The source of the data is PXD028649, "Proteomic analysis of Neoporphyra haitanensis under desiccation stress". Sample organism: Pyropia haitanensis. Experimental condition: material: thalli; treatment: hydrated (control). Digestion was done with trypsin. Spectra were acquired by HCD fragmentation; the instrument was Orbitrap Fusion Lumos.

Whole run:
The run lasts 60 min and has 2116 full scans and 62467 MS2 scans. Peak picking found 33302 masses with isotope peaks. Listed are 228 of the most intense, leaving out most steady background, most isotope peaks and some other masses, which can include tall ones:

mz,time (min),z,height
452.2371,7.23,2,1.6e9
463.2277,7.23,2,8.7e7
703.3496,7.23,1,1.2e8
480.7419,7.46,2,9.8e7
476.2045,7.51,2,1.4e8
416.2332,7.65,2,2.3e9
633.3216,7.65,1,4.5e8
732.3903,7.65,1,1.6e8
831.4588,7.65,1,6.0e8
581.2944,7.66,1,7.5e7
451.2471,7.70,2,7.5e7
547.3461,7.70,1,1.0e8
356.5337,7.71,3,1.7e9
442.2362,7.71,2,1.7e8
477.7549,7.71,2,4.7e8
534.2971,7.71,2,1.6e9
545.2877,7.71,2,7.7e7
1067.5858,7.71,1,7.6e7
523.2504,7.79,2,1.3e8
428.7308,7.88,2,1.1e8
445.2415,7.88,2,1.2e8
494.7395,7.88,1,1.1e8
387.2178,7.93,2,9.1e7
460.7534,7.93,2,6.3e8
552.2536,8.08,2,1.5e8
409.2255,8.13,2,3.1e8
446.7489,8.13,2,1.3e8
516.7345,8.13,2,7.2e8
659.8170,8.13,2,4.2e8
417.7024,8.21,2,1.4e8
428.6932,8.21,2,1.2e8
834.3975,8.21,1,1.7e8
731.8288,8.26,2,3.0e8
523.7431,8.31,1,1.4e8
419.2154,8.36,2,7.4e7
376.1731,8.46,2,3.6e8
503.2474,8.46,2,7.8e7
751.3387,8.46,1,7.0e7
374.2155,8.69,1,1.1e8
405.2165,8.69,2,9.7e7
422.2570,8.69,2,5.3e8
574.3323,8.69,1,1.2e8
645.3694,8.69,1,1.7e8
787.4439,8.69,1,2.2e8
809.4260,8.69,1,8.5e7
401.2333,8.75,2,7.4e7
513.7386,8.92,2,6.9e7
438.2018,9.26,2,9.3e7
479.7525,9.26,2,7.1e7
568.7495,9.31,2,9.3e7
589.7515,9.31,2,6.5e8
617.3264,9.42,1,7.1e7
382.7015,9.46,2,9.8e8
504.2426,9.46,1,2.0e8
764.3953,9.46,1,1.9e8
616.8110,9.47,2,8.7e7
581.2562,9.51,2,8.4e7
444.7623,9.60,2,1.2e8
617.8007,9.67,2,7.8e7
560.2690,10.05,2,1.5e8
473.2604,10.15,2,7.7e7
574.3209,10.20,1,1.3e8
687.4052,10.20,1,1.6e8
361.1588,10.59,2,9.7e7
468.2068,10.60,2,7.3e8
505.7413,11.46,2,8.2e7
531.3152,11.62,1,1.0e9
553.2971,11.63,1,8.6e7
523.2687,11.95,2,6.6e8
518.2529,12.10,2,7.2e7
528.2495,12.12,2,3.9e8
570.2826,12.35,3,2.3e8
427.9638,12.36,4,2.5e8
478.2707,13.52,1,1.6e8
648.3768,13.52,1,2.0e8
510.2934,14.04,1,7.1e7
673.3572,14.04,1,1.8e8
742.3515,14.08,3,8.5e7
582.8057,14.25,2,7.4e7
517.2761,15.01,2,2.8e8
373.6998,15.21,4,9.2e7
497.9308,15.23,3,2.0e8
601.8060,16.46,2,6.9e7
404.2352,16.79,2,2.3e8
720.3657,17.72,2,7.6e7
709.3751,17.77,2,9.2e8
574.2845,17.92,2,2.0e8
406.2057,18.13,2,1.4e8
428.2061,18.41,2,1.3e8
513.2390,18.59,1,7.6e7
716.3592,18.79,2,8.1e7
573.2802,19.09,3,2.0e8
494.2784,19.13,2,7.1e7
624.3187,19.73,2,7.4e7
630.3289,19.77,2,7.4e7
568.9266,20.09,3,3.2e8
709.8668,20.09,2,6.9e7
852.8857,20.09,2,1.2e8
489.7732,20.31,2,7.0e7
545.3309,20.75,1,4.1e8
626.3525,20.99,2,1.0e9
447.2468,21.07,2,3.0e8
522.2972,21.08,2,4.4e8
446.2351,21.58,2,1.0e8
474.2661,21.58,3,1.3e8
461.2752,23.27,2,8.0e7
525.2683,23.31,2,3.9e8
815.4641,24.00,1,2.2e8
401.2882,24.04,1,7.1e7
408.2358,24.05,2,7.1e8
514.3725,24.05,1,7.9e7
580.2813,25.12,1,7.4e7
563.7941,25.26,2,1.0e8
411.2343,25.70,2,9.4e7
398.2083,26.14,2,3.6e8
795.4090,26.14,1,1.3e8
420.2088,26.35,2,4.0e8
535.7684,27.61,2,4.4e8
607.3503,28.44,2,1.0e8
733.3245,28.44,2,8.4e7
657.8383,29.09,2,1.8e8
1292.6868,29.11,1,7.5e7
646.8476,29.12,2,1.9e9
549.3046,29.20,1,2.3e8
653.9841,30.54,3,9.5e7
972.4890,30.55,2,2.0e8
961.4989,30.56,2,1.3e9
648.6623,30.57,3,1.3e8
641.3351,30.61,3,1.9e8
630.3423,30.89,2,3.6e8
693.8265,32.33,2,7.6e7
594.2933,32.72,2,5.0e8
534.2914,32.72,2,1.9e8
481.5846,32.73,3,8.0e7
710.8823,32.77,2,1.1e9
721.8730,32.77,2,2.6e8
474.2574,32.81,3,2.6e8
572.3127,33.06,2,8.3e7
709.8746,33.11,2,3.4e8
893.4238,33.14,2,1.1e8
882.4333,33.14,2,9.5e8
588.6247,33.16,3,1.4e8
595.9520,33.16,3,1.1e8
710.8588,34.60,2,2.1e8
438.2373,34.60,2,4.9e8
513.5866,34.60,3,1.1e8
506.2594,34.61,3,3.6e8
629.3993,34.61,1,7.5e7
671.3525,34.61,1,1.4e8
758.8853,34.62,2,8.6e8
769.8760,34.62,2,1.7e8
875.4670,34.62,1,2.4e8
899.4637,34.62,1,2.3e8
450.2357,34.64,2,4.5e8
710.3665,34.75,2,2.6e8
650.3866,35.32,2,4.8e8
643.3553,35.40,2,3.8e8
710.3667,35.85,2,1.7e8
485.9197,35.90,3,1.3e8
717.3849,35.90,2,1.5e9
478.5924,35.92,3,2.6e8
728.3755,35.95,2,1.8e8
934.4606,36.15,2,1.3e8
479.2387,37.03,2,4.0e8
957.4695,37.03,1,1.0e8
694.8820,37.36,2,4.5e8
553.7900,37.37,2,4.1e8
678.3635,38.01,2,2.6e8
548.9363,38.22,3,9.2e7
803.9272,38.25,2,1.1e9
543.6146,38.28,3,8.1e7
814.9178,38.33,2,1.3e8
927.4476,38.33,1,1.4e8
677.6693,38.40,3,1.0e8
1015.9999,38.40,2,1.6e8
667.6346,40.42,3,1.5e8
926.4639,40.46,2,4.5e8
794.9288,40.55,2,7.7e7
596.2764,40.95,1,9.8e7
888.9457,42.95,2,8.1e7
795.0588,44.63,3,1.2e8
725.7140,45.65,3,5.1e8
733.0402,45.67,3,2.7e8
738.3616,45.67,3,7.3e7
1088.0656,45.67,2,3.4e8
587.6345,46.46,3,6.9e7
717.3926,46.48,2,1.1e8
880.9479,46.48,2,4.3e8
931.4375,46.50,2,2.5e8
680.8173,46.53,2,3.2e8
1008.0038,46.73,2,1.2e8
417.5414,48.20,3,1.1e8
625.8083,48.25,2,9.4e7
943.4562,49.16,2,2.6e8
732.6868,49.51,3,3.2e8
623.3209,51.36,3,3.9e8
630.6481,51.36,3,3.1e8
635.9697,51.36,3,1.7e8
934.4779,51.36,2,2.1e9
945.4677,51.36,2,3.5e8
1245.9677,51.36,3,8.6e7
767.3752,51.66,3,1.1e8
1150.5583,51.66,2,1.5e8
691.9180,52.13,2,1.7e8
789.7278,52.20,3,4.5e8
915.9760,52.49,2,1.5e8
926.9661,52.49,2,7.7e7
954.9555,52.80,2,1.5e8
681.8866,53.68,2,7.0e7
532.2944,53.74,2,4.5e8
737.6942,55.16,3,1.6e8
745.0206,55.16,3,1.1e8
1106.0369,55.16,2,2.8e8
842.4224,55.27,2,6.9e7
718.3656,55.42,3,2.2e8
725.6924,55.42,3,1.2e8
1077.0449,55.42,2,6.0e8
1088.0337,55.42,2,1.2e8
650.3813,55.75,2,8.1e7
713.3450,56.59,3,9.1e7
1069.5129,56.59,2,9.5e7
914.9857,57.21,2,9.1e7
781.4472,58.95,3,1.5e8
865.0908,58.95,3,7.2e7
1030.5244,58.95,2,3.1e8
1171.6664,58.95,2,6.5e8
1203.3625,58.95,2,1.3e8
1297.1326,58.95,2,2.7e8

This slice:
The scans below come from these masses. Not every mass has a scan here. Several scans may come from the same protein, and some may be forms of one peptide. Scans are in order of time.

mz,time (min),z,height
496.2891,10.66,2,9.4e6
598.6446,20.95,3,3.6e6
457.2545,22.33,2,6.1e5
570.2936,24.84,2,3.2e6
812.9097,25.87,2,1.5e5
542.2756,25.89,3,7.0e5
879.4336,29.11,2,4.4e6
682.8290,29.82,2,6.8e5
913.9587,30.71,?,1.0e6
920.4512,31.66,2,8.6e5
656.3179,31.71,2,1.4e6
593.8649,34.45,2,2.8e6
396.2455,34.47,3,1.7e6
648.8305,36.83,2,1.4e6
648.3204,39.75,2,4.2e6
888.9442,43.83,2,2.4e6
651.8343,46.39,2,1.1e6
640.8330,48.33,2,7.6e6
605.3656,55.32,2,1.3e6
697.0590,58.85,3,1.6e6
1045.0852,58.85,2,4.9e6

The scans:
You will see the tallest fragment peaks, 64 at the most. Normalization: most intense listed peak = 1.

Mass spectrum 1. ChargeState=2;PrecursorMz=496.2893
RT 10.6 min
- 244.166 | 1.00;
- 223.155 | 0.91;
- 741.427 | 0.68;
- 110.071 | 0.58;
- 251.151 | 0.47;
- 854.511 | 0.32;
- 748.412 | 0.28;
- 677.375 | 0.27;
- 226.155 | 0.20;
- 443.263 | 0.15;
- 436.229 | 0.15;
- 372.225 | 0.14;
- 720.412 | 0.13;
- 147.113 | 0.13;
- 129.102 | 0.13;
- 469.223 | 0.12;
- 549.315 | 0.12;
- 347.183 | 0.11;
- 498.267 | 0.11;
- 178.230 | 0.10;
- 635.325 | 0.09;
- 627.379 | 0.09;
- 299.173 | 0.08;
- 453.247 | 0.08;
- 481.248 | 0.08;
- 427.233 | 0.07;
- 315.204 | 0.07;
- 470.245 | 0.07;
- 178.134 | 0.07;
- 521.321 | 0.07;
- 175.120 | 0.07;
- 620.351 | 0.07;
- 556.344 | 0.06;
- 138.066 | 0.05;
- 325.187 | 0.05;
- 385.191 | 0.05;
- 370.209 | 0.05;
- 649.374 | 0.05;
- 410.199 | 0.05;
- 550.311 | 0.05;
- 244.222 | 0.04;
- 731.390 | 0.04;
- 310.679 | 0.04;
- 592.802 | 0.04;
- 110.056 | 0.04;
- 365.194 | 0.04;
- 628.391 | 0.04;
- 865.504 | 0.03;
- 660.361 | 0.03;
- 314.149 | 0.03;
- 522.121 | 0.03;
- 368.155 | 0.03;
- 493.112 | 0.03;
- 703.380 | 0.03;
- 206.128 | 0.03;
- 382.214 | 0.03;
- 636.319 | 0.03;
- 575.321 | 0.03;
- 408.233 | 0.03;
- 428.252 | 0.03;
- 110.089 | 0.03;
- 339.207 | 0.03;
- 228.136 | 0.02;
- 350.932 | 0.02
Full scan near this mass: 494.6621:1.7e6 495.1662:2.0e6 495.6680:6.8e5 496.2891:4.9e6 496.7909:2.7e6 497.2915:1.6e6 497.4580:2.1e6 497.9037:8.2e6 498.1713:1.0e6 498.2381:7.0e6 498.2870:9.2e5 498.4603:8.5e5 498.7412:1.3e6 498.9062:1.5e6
Fragment ions: 147.113 -> y1 +K, 244.166 -> y2 +P, 315.204 -> y3 +A, 372.225 -> y4 +G, 443.263 -> y5 +A, 556.344 -> y6 +L, 627.379 -> y7 +A, 741.427 -> y8 +N, 854.511 -> y9 +I, 251.151 -> b2 +HI, 365.194 -> b3 +N, 436.229 -> b4 +A, 549.315 -> b5 +L, 620.351 -> b6 +A, 310.679 -> b6²⁺, 677.375 -> b7 +G, 748.412 -> b8 +A, 129.102 -> y1-H2O, 226.155 -> y2-H2O, 347.183 -> b3-H2O, 731.390 -> b8-NH3, 223.155 -> a2, 408.233 -> a4, 521.321 -> a5, 720.412 -> a8, 228.136 -> int. IN, 299.173 -> int. INA, 370.209 -> int. NALA, 110.071 -> imm H
Ranking:
- HINALAGAPK (very high, 99%)

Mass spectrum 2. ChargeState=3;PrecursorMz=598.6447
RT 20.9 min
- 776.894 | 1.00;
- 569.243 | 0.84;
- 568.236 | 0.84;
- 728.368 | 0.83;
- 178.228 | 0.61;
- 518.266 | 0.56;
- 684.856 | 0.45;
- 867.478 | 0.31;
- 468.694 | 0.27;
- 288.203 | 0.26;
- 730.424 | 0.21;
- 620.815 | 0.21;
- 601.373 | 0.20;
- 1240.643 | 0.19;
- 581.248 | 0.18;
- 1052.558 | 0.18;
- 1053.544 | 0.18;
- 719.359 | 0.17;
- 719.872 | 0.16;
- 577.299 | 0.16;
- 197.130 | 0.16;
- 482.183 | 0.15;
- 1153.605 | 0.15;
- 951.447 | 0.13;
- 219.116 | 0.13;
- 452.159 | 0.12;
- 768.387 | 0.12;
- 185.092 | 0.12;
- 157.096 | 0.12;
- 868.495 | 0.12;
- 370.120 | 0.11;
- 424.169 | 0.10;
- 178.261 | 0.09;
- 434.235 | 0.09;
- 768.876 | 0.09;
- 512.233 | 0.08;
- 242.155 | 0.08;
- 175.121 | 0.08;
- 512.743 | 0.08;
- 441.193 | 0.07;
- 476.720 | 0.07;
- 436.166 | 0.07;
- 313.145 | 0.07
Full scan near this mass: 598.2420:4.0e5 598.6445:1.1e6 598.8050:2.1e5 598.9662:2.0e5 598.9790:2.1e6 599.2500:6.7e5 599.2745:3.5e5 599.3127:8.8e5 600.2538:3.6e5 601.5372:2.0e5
Fragment ions: 175.121 -> y1 +R, 288.203 -> y2 +L, 601.373 -> y5 +ALE, 730.424 -> y6 +E, 867.478 -> y7 +H, 434.235 -> y7²⁺, 1052.558 -> y9 +GQ, 1153.605 -> y10 +T, 577.299 -> y10²⁺, 1240.643 -> y11 +S, 620.815 -> y11²⁺, 684.856 -> y13²⁺ +GA, 728.368 -> y14²⁺ +S, 776.894 -> y15²⁺ +P, 242.155 -> b3 +AAV, 518.266 -> y9-NH3²⁺, 719.359 -> y14-H2O²⁺, 768.387 -> y15-NH3²⁺, 185.092 -> int. PS, 197.130 -> int. VP
Ranking:
- AAVPSGASTGQHEALELR (very high, 99%)

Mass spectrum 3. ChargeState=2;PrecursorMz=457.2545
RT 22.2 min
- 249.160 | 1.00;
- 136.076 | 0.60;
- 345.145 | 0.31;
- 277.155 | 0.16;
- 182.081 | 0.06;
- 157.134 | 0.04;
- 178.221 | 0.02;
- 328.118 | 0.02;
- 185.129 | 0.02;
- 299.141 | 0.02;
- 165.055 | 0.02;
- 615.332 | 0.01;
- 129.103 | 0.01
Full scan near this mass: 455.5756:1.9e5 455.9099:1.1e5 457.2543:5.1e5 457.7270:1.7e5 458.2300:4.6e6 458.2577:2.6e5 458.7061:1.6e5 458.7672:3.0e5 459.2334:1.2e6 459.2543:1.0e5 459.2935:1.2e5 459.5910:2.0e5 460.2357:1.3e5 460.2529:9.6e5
Fragment ions: 615.332 -> y5, 185.129 -> b2 +AL, 157.134 -> a2
Ranking:
- ALNPEKEL (moderate, 65%)

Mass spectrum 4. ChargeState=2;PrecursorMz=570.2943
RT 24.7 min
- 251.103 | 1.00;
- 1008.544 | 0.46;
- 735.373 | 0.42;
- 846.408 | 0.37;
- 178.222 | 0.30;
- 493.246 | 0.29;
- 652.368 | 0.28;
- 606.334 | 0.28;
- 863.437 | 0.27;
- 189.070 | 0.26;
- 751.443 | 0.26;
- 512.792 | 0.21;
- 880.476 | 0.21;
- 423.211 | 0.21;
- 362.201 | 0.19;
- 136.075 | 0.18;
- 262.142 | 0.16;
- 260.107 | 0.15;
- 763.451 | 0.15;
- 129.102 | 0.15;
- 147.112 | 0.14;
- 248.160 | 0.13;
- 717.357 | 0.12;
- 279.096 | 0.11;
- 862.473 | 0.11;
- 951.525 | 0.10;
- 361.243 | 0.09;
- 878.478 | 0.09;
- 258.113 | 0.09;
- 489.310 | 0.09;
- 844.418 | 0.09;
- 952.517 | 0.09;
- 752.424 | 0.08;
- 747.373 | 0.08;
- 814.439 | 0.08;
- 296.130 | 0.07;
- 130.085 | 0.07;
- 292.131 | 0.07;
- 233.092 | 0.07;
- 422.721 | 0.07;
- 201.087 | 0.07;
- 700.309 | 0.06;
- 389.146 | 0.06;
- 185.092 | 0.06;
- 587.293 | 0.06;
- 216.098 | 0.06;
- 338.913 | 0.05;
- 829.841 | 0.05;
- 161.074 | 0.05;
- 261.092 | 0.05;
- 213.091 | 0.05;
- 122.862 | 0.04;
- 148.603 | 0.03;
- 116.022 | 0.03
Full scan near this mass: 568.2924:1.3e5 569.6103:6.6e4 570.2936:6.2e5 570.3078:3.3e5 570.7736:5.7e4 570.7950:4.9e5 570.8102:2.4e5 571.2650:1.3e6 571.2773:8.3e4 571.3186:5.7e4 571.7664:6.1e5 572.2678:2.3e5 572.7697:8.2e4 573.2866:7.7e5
Fragment ions: 147.112 -> y1 +K, 361.243 -> y3 +TL, 489.310 -> y4 +Q, 652.368 -> y5 +Y, 751.443 -> y6 +V, 880.476 -> y7 +E, 951.525 -> y8 +A, 1008.544 -> y9 +G, 189.070 -> b2 +MG, 260.107 -> b3 +A, 389.146 -> b4 +E, 129.102 -> y1-H2O, 130.085 -> y1-NH3, 862.473 -> y7-H2O, 863.437 -> y7-NH3, 161.074 -> a2, 136.075 -> imm Y
Ranking:
- MGAEVYQTLK (very high, 99%)

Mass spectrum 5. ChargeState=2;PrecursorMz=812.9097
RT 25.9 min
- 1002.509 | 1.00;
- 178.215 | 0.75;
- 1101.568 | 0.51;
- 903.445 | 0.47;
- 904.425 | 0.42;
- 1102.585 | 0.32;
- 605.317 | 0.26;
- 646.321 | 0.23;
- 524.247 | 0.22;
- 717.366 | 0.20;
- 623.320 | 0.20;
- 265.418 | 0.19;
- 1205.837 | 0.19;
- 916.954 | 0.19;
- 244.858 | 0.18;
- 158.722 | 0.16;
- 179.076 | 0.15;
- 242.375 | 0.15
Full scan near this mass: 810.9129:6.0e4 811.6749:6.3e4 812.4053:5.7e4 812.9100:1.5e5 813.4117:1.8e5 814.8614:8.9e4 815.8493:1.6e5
Fragment ions: 646.321 -> y6, 717.366 -> y7 +A, 903.445 -> y8 +W, 1002.509 -> y9 +V, 1101.568 -> y10 +V, 524.247 -> b5, 623.320 -> b6 +V, 605.317 -> b6-H2O
Ranking:
- EGVTHVVWAPSTGER (high, 90%)

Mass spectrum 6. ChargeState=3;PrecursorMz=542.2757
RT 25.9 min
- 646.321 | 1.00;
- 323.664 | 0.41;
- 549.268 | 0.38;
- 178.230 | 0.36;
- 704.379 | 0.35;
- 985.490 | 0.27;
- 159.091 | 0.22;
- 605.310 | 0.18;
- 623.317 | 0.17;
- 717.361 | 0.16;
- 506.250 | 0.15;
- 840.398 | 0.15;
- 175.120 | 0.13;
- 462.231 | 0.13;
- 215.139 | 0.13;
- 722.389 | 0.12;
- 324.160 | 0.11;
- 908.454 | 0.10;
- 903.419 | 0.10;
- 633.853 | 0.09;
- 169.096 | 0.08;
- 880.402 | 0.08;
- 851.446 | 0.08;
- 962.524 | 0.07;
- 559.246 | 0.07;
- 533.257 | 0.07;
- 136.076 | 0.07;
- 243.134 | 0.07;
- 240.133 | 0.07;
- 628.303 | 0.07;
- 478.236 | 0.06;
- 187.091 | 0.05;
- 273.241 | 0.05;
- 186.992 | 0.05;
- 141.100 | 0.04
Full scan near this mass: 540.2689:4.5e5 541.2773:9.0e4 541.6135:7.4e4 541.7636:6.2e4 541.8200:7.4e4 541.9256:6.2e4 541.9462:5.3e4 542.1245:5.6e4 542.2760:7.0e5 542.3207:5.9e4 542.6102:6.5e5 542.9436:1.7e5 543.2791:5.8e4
Same neutral mass as scan 5, at another charge and at about the same time. Shared peaks include that scan's b6, y6 and y7.
Fragment ions: 175.120 -> y1 +R, 462.231 -> y4 +TGE, 549.268 -> y5 +S, 646.321 -> y6 +P, 323.664 -> y6²⁺, 717.361 -> y7 +A, 903.419 -> y8 +W, 623.317 -> b6, 722.389 -> b7 +V, 908.454 -> b8 +W, 628.303 -> y6-H2O, 985.490 -> y9-NH3, 605.310 -> b6-H2O, 704.379 -> b7-H2O, 159.091 -> imm W
Ranking:
- EGVTHVVWAPSTGER (very high, 99%)

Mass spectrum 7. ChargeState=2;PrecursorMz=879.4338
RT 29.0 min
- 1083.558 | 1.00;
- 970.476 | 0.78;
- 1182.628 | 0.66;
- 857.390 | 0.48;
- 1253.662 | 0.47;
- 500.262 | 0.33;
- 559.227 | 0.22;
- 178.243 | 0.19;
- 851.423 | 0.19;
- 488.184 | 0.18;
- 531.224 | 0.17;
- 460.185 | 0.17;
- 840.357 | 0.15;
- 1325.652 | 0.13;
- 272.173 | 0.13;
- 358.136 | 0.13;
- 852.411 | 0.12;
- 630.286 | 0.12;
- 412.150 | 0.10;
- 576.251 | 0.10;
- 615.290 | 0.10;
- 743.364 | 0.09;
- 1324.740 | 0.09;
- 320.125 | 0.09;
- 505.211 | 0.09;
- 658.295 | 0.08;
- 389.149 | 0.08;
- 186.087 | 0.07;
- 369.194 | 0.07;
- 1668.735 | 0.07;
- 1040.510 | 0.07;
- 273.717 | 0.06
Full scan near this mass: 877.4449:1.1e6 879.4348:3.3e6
Fragment ions: 272.173 -> y2 +PR, 500.262 -> y4 +NN, 615.290 -> y5 +D, 857.390 -> y7 +NQ, 970.476 -> y8 +I, 1083.558 -> y9 +I, 1182.628 -> y10 +V, 1253.662 -> y11 +A, 320.125 -> b3 +FGD, 505.211 -> b5 +NA, 576.251 -> b6 +A, 369.194 -> y3-NH3, 840.357 -> y7-NH3, 488.184 -> b5-NH3, 658.295 -> b7-NH3, 186.087 -> int. NA, 358.136 -> int. NQD
Ranking:
- FGDNAAVIINQDNNPR (very high, 99%)

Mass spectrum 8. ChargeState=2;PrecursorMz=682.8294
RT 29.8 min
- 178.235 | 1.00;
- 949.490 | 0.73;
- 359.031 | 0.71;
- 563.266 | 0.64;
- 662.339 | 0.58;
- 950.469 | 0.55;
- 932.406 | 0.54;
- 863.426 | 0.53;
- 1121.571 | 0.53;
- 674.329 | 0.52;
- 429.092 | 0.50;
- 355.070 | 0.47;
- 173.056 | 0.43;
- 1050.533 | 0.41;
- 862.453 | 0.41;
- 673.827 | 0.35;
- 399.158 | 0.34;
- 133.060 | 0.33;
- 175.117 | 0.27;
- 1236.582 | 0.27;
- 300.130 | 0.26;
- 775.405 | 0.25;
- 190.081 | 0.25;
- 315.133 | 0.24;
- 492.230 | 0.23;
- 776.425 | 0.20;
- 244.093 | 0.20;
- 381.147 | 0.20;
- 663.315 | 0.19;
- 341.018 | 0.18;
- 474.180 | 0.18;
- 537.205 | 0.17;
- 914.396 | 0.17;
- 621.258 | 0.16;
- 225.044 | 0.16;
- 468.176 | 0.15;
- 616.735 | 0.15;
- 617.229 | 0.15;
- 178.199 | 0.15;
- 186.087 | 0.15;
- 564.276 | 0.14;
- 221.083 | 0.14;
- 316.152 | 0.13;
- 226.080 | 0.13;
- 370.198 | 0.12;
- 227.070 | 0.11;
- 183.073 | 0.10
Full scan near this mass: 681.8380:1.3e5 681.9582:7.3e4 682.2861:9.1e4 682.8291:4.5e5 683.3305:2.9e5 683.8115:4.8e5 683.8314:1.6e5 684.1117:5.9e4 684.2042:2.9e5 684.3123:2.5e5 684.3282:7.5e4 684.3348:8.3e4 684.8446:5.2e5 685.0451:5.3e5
Fragment ions: 175.117 -> y1 +R, 492.230 -> y4 +GME, 563.266 -> y5 +A, 662.339 -> y6 +V, 775.405 -> y7 +L, 862.453 -> y8 +S, 949.490 -> y9 +S, 1050.533 -> y10 +T, 1121.571 -> y11 +A, 1236.582 -> y12 +D, 244.093 -> b2 +QD, 315.133 -> b3 +A, 226.080 -> b2-H2O, 227.070 -> b2-NH3, 399.158 -> b4-NH3, 673.827 -> precursor-H2O²⁺, 674.329 -> precursor-NH3²⁺
Ranking:
- QDATSSLVAGMER (very high, 99%)

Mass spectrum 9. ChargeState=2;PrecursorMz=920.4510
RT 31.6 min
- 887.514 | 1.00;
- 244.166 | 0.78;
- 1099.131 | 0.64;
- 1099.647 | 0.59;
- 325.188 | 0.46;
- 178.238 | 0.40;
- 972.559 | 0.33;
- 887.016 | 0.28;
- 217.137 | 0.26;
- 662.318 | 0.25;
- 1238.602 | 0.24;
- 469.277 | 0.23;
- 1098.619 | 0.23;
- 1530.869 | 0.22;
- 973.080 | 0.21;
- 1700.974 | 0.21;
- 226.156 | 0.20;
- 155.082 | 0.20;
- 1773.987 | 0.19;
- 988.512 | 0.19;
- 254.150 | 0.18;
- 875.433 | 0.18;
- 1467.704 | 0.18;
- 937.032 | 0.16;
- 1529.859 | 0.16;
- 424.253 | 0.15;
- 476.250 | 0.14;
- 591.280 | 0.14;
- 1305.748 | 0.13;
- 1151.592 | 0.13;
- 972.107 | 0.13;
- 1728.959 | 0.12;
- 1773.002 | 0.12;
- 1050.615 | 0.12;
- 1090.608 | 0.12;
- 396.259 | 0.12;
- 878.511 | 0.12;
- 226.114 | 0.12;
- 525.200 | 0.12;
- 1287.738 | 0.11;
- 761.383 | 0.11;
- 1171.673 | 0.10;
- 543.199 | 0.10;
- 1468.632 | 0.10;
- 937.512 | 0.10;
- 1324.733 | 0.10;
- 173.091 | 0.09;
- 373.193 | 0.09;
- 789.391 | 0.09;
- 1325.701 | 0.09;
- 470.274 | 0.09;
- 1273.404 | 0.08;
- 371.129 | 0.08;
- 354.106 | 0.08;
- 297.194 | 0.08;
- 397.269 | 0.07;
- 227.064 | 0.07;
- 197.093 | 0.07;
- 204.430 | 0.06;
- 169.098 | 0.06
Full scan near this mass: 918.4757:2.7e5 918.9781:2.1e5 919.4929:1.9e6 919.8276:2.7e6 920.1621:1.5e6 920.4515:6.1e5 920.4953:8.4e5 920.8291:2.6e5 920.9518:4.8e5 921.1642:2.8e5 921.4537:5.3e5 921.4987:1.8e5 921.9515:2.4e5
Fragment ions: 476.250 -> y5, 591.280 -> y6 +D, 662.318 -> y7 +A, 761.383 -> y8 +V, 875.433 -> y9 +N, 988.512 -> y10 +L, 1151.592 -> y11 +Y, 1238.602 -> y12 +S, 1467.704 -> y14 +TQ, 373.193 -> b3 +MIQ, 789.391 -> y15-H2O²⁺, 217.137 -> a2
Ranking:
- MIQTQSYLNVADNSGAK (very high, 99%)

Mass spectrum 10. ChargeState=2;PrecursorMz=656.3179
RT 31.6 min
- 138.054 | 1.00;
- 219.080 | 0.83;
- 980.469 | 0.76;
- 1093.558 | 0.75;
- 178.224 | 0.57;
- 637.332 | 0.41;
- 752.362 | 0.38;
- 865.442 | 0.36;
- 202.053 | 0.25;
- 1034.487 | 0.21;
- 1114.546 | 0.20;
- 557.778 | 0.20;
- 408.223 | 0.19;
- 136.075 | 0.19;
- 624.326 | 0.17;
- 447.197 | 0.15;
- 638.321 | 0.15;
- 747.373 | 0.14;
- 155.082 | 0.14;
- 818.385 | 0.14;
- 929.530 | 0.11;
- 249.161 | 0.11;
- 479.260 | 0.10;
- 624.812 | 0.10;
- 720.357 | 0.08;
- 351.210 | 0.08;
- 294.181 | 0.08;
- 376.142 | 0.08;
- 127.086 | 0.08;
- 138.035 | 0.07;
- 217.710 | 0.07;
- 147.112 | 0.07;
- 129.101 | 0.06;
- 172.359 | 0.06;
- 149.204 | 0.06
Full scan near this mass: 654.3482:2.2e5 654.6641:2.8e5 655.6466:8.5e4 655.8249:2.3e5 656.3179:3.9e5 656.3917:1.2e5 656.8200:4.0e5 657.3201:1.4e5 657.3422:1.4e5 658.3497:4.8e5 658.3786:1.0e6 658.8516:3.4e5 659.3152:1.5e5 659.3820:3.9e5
Fragment ions: 147.112 -> y1 +K, 294.181 -> y2 +F, 408.223 -> y4 +GG, 479.260 -> y5 +A, 637.332 -> y7 +GT, 752.362 -> y8 +D, 865.442 -> y9 +L, 980.469 -> y10 +D, 1093.558 -> y11 +I, 219.080 -> b2 +AM(+15.99), 447.197 -> b4 +ID, 129.101 -> y1-H2O, 155.082 -> b2-CH4SO
Ranking:
- AM(+15.99)IDLDGTAGGFK (very high, 99%)

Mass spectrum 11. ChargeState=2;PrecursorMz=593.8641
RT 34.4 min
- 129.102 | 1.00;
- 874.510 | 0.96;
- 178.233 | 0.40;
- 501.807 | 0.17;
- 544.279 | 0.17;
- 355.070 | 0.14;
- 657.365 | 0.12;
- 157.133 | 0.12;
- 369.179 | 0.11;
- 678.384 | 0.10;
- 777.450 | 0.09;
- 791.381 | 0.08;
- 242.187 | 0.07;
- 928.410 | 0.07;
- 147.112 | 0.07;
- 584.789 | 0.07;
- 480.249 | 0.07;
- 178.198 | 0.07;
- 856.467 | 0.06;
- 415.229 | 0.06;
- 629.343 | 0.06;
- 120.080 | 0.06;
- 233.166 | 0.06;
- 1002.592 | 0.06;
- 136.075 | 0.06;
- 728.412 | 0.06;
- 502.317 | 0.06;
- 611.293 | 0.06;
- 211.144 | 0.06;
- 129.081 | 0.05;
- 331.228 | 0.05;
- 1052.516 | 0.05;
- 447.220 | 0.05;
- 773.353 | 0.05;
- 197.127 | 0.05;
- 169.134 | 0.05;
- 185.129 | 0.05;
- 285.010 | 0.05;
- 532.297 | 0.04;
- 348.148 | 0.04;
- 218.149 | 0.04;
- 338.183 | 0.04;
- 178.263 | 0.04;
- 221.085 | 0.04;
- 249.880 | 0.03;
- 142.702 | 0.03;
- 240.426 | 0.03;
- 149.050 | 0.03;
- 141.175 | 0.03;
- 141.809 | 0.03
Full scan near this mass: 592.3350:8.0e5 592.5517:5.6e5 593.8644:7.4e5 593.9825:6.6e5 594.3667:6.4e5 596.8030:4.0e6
Fragment ions: 147.112 -> y1 +K, 218.149 -> y2 +A, 331.228 -> y3 +L, 678.384 -> y6 +FAE, 777.450 -> y7 +V, 874.510 -> y8 +P, 1002.592 -> y9 +K, 501.807 -> y9²⁺, 185.129 -> b2 +AL, 129.102 -> y1-H2O, 157.133 -> a2, 544.279 -> int. PVFAE, 657.365 -> int. PVFAEL, 120.080 -> imm F
Ranking:
- ALKPVFAELAK (very high, 99%)

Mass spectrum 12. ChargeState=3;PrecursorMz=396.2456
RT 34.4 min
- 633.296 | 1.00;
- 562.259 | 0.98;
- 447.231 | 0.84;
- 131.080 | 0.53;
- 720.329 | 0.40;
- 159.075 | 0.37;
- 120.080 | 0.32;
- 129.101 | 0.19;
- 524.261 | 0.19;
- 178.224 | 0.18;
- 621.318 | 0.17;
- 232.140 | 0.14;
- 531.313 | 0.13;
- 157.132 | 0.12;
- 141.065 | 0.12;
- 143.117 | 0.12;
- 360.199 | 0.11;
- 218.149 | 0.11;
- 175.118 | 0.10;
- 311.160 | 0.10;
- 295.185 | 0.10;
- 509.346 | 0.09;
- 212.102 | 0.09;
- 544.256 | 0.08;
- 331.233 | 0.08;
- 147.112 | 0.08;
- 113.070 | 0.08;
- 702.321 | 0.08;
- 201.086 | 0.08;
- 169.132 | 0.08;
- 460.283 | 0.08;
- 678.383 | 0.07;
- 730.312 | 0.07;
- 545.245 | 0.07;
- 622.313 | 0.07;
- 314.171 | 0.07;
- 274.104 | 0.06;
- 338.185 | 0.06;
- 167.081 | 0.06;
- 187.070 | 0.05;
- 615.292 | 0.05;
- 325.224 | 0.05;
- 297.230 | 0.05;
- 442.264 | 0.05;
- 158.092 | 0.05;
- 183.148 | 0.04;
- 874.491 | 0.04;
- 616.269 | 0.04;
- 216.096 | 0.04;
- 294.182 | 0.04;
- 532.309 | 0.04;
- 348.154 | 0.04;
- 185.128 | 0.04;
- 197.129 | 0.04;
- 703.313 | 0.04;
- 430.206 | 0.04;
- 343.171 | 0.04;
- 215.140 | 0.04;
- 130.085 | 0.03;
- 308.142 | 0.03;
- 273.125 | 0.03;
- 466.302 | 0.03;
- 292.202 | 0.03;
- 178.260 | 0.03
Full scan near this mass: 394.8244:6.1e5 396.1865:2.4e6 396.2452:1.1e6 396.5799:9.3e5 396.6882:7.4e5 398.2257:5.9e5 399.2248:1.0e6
Same neutral mass as scan 11, at another charge and at about the same time. Recurring here: scan 11's b2, y1, y2, y3, y6 and y8.
Fragment ions: 147.112 -> y1 +K, 218.149 -> y2 +A, 331.233 -> y3 +L, 460.283 -> y4 +E, 531.313 -> y5 +A, 678.383 -> y6 +F, 874.491 -> y8 +PV, 185.128 -> b2 +AL, 509.346 -> b5 +KPV, 129.101 -> y1-H2O, 130.085 -> y1-NH3, 442.264 -> y4-H2O, 197.129 -> b4-NH3²⁺, 157.132 -> a2, 120.080 -> imm F
Ranking:
- ALKPVFAELAK (high, 90%)

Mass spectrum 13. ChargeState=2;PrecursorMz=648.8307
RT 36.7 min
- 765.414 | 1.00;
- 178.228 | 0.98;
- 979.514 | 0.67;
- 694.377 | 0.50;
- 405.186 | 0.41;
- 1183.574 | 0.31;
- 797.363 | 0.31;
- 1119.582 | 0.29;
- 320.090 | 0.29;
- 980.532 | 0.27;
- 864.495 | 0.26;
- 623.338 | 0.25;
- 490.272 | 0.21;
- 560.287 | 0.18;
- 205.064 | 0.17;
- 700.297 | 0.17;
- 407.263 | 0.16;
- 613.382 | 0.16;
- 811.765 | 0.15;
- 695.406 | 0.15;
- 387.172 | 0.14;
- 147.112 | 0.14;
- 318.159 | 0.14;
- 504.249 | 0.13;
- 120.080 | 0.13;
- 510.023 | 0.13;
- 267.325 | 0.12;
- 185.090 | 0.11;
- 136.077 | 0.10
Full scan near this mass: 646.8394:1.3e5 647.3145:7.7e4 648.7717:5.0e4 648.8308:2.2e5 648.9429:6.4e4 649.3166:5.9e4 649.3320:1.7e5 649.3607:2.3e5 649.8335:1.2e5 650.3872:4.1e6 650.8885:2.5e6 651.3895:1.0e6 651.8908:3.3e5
Fragment ions: 147.112 -> y1 +K, 407.263 -> y3 +FL, 623.338 -> y5 +SE, 694.377 -> y6 +A, 765.414 -> y7 +A, 864.495 -> y8 +V, 979.514 -> y9 +D, 1183.574 -> y11 +GM(+15.99), 205.064 -> int. GM(+15.99), 320.090 -> int. GM(+15.99)D, 120.080 -> imm F
Ranking:
- IGM(+15.99)DVAASEFLK (very high, 99%)

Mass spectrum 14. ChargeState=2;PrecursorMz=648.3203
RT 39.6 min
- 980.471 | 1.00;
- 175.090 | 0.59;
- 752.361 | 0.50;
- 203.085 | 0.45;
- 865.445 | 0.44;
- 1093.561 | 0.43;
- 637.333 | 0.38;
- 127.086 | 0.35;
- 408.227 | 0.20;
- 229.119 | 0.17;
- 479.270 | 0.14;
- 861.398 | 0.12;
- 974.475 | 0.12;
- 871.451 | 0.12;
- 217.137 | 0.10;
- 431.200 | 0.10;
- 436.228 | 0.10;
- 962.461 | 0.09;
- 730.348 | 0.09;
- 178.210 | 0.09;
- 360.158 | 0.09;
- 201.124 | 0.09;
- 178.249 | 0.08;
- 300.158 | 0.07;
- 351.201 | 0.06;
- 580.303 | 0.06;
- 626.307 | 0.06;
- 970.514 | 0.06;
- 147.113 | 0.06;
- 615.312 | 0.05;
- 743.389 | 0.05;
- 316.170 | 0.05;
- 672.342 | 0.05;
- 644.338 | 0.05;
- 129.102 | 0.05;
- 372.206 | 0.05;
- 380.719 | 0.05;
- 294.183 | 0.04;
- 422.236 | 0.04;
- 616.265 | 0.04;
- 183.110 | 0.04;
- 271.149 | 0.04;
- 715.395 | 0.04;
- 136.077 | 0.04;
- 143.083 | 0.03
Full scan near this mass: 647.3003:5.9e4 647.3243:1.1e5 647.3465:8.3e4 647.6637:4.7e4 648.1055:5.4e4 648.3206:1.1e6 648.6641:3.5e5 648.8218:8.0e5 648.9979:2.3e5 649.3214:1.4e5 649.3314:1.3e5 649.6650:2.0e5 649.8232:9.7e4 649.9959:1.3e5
Compared with scan 10, the neutral mass is about 16.00 Da lighter. The peaks in common include that scan's y2, y4, y5, y7, y8, y9, y10 and y11. Moved by the same mass: that scan's b2 to 203.085, b4 to 431.200.
Fragment ions: 147.113 -> y1 +K, 294.183 -> y2 +F, 351.201 -> y3 +G, 408.227 -> y4 +G, 479.270 -> y5 +A, 580.303 -> y6 +T, 637.333 -> y7 +G, 752.361 -> y8 +D, 865.445 -> y9 +L, 980.471 -> y10 +D, 1093.561 -> y11 +I, 203.085 -> b2 +AM, 316.170 -> b3 +I, 431.200 -> b4 +D, 129.102 -> y1-H2O, 962.461 -> y10-H2O, 175.090 -> a2, 201.124 -> int. ID-CO, 229.119 -> int. ID, 360.158 -> int. MID
Ranking:
- AMIDLDGTAGGFK (very high, 99%)
Looks chimeric with: VM(+15.99)RPATAQVLMDYYAAK (3+, m/z 648.66): 615.312 -> y5, 730.348 -> y6, 743.389 -> b7, 871.451 -> b8, 970.514 -> b9, 974.475 -> y8

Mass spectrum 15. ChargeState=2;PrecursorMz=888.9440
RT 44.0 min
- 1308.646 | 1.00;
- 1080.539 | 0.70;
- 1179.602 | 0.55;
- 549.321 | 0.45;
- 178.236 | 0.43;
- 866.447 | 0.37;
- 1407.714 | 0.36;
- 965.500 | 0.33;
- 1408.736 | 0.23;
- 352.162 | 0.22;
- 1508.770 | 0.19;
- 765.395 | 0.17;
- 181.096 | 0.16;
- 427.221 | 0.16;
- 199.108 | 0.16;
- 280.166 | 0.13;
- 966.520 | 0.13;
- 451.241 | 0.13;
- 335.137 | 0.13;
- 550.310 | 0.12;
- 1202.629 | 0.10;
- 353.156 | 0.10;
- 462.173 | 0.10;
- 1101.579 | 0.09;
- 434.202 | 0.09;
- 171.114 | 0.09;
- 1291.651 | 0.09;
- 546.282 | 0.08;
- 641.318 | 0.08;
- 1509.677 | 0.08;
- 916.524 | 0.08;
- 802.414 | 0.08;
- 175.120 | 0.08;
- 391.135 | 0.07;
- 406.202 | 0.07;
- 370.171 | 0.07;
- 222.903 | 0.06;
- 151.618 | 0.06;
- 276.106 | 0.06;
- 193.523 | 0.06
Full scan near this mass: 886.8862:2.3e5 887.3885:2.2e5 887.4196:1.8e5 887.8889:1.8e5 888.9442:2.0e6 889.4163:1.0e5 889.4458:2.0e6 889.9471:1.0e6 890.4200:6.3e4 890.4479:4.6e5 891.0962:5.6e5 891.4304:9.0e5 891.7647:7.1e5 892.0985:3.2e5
Fragment ions: 175.120 -> y1 +R, 765.395 -> y7, 866.447 -> y8 +T, 965.500 -> y9 +V, 1080.539 -> y10 +D, 1179.602 -> y11 +V, 1308.646 -> y12 +E, 1407.714 -> y13 +V, 1508.770 -> y14 +T, 370.171 -> b4, 352.162 -> b4-H2O, 171.114 -> int. PT-CO, 181.096 -> int. PT-H2O, 199.108 -> int. PT, 427.221 -> int. PTVE, 641.318 -> int. PTVEVD
Ranking:
- GNPTVEVDVTTD(+14.02)GGVFR (low, 60%)
- GNPTVEVDVTTDGGVFR(+14.02) (very low, 10%)
The fragments leave the site open.

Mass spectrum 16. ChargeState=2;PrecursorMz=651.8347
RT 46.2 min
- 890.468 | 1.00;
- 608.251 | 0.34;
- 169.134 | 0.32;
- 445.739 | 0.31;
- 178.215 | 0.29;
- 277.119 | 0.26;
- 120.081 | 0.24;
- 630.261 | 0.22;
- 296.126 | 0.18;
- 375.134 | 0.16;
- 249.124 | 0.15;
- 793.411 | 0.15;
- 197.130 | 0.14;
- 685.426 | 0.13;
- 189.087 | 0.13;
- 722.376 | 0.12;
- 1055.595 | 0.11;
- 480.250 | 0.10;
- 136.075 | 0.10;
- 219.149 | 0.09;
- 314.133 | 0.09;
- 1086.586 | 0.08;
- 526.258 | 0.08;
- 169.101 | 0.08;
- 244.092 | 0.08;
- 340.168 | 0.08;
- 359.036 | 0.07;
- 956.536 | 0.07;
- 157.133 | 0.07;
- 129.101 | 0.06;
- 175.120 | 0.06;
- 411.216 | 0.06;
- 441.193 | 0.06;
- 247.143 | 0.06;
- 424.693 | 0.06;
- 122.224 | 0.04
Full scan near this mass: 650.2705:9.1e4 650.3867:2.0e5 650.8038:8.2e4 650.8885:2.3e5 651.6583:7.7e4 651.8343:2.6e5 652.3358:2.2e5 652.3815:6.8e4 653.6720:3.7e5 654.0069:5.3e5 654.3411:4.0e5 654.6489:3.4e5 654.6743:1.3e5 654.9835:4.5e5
Fragment ions: 480.250 -> y4, 722.376 -> y6 +IE, 793.411 -> y7 +A, 890.468 -> y8 +P, 445.739 -> y8²⁺, 1086.586 -> y10 +PV, 314.133 -> b3 +DTP, 296.126 -> b3-H2O, 189.087 -> a2, 169.134 -> int. PV-CO, 197.130 -> int. PV, 526.258 -> int. PAIED, 120.081 -> imm F
Ranking:
- DTPVPAIEDAFK (very high, 99%)

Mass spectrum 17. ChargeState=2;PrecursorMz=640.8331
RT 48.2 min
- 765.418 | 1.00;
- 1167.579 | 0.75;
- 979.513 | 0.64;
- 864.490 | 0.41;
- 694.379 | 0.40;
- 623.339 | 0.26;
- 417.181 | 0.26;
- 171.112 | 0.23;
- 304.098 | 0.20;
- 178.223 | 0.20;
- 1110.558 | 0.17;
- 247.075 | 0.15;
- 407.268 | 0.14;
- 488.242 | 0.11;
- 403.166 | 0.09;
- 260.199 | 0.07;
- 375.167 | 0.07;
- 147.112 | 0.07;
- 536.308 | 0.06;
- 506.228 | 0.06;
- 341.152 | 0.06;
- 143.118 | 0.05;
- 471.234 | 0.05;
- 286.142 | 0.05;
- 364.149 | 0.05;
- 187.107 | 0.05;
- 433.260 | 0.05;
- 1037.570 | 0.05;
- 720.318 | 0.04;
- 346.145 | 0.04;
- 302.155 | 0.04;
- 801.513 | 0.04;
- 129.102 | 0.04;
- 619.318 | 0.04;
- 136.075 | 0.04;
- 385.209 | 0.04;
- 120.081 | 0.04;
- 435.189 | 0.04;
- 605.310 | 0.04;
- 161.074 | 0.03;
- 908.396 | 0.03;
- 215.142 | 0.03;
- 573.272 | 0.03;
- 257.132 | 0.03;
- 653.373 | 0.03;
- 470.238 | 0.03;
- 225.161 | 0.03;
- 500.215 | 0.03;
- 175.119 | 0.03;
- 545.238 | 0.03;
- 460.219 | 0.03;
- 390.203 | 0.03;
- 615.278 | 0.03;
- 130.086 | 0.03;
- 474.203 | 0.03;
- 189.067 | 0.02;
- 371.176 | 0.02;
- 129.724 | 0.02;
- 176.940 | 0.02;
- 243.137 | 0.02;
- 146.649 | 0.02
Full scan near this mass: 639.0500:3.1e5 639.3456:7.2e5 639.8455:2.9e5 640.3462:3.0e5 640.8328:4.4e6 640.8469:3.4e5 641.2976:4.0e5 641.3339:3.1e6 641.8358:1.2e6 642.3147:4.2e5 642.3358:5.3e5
Relative to scan 13, the neutral mass is about 16.00 Da lighter. Shared peaks include scan 13's y1, y3, y5, y6, y7, y8 and y9. Moved by the same mass: that scan's y11 to 1167.579.
Fragment ions: 147.112 -> y1 +K, 260.199 -> y2 +L, 407.268 -> y3 +F, 536.308 -> y4 +E, 623.339 -> y5 +S, 694.379 -> y6 +A, 765.418 -> y7 +A, 864.490 -> y8 +V, 979.513 -> y9 +D, 1110.558 -> y10 +M, 1167.579 -> y11 +G, 171.112 -> b2 +IG, 302.155 -> b3 +M, 417.181 -> b4 +D, 129.102 -> y1-H2O, 130.086 -> y1-NH3, 143.118 -> a2, 247.075 -> int. MD, 286.142 -> int. DVA, 304.098 -> int. GMD, 346.145 -> int. MDV, 390.203 -> int. EFL, 403.166 -> int. GMDV, 435.189 -> int. ASEF, 120.081 -> imm F
Ranking:
- IGMDVAASEFLK (very high, 99%)

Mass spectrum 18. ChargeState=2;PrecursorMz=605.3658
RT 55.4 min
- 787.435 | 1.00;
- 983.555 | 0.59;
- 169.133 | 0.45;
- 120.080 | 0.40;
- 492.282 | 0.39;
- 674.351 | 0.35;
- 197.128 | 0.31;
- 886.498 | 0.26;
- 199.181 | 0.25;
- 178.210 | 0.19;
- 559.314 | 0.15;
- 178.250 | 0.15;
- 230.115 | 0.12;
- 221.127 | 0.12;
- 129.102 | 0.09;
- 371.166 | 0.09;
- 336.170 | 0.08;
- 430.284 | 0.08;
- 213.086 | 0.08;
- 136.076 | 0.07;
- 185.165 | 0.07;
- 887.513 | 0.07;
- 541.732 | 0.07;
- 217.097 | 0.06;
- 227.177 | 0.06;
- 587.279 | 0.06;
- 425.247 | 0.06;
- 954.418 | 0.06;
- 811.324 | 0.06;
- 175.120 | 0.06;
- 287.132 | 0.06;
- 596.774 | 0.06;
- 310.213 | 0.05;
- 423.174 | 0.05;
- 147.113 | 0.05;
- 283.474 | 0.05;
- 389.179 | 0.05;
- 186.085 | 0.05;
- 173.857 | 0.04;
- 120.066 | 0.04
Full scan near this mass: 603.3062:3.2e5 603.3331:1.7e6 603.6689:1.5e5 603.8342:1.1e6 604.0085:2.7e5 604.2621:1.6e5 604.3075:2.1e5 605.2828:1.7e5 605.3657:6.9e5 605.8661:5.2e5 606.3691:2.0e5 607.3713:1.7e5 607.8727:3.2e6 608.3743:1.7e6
Fragment ions: 175.120 -> y1 +R, 430.284 -> y4 +LAA, 559.314 -> y5 +E, 674.351 -> y6 +D, 787.435 -> y7 +L, 886.498 -> y8 +V, 983.555 -> y9 +P, 492.282 -> y9²⁺, 227.177 -> b2 +LL, 199.181 -> a2, 169.133 -> int. PV-CO, 197.128 -> int. PV, 310.213 -> int. LPV
Ranking:
- LLPVLDELAAR (very high, 99%)

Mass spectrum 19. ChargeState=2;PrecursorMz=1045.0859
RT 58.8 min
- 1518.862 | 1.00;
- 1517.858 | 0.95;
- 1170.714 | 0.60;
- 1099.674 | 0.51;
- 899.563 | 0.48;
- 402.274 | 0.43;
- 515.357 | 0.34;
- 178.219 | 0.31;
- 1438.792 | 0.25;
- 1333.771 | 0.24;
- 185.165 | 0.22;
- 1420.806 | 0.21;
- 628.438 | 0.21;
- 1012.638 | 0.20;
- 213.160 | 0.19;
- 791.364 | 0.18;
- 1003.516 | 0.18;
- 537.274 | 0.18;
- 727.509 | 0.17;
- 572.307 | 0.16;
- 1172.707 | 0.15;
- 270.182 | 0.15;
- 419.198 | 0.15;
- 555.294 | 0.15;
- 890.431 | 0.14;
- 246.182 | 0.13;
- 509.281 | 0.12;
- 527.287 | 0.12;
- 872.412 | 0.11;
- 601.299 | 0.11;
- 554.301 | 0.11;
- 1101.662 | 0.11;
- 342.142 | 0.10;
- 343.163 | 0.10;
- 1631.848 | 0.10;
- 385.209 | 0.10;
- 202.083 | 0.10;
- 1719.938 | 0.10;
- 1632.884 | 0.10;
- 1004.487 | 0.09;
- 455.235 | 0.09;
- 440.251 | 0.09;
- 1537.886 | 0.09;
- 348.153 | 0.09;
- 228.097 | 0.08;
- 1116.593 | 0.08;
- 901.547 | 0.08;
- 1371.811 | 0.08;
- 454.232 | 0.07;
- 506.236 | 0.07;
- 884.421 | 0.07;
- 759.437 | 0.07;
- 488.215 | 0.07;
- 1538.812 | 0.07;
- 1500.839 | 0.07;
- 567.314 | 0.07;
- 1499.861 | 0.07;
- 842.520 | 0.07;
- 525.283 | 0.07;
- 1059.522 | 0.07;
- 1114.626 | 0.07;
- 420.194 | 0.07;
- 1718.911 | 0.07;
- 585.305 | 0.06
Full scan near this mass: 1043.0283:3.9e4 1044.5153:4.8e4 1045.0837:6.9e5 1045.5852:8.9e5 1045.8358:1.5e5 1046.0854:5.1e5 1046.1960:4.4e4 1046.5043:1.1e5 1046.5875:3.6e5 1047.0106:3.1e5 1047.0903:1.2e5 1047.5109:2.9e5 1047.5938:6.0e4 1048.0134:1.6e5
Fragment ions: 246.182 -> y2 +VK, 402.274 -> y4 +GV, 515.357 -> y5 +I, 628.438 -> y6 +I, 727.509 -> y7 +V, 842.520 -> y8 +D, 899.563 -> y9 +G, 1012.638 -> y10 +I, 1099.674 -> y11 +S, 1170.714 -> y12 +A, 1333.771 -> y13 +Y, 1420.806 -> y14 +S, 1517.858 -> y15 +P, 759.437 -> y15²⁺, 1718.911 -> y17 +SN, 213.160 -> b2 +VL, 270.182 -> b3 +G, 572.307 -> b6 +TSN, 1499.861 -> y15-H2O, 1500.839 -> y15-NH3, 440.251 -> b5-H2O, 554.301 -> b6-H2O, 1059.522 -> b11-H2O, 185.165 -> a2, 202.083 -> int. SN, 385.209 -> int. IGDV, 1518.862 -> y15+i
Ranking:
- VLGTSNPSYASIGDVIIGVVK (very high, 99%)

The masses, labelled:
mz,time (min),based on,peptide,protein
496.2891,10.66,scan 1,HINALAGAPK,Uncharacterized protein (A0ACC3BJ79)
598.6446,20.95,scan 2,AAVPSGASTGQHEALELR,Uncharacterized protein (A0ACC3BJ79)
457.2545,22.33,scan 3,ALNPEKEL (uncertain),"Uncharacterized protein (A0ACC3CI49), if the peptide is right"
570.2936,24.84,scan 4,MGAEVYQTLK,Uncharacterized protein (A0ACC3BJ79)
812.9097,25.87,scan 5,EGVTHVVWAPSTGER,Uncharacterized protein (A0ACC3BJG2)
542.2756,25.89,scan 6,EGVTHVVWAPSTGER,Uncharacterized protein (A0ACC3BJG2)
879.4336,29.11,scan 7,FGDNAAVIINQDNNPR,rpl14
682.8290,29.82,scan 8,QDATSSLVAGMER,Uncharacterized protein (A0ACC3BJG2)
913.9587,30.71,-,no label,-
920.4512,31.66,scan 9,MIQTQSYLNVADNSGAK,rpl14
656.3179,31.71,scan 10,AM(+15.99)IDLDGTAGGFK,Uncharacterized protein (A0ACC3BJ79)
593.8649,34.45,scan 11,ALKPVFAELAK,Uncharacterized protein (A0ACC3CI49)
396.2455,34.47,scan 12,ALKPVFAELAK,Uncharacterized protein (A0ACC3CI49)
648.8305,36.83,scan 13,IGM(+15.99)DVAASEFLK,Uncharacterized protein (A0ACC3BJ79)
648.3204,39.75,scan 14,AMIDLDGTAGGFK,Uncharacterized protein (A0ACC3BJ79)
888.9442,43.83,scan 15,GNPTVEVDVTTD(+14.02)GGVFR (uncertain),"Uncharacterized protein (A0ACC3BJ79), if the peptide is right"
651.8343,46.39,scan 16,DTPVPAIEDAFK,Uncharacterized protein (A0ACC3BTQ2)
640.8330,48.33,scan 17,IGMDVAASEFLK,Uncharacterized protein (A0ACC3BJ79)
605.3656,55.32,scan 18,LLPVLDELAAR,Uncharacterized protein (A0ACC3BSI3)
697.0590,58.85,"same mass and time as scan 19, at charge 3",VLGTSNPSYASIGDVIIGVVK,rpl14
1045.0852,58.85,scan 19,VLGTSNPSYASIGDVIIGVVK,rpl14

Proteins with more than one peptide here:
- Scans 1, 2, 4, 10, 13, 14 and 17: 5 peptides of Uncharacterized protein (I4F81_000164, A0ACC3BJ79, Pyropia yezoensis). These scans cover residues 43-60, 101-113, 143-152, 194-203 and 252-263 of its 447 residues. Scan 15 may belong here too.
- Scans 5, 6 and 8: 2 peptides of Uncharacterized protein (I4F81_000318, A0ACC3BJG2, Pyropia yezoensis). These scans cover residues 100-114 and 151-163 of its 361 residues.
- Scans 7, 9 and 19: 3 peptides of Large ribosomal subunit protein uL14c (rpl14, M9PRS7, Pyropia haitanensis). These scans cover residues 1-17, 24-44 and 79-94 of its 122 residues.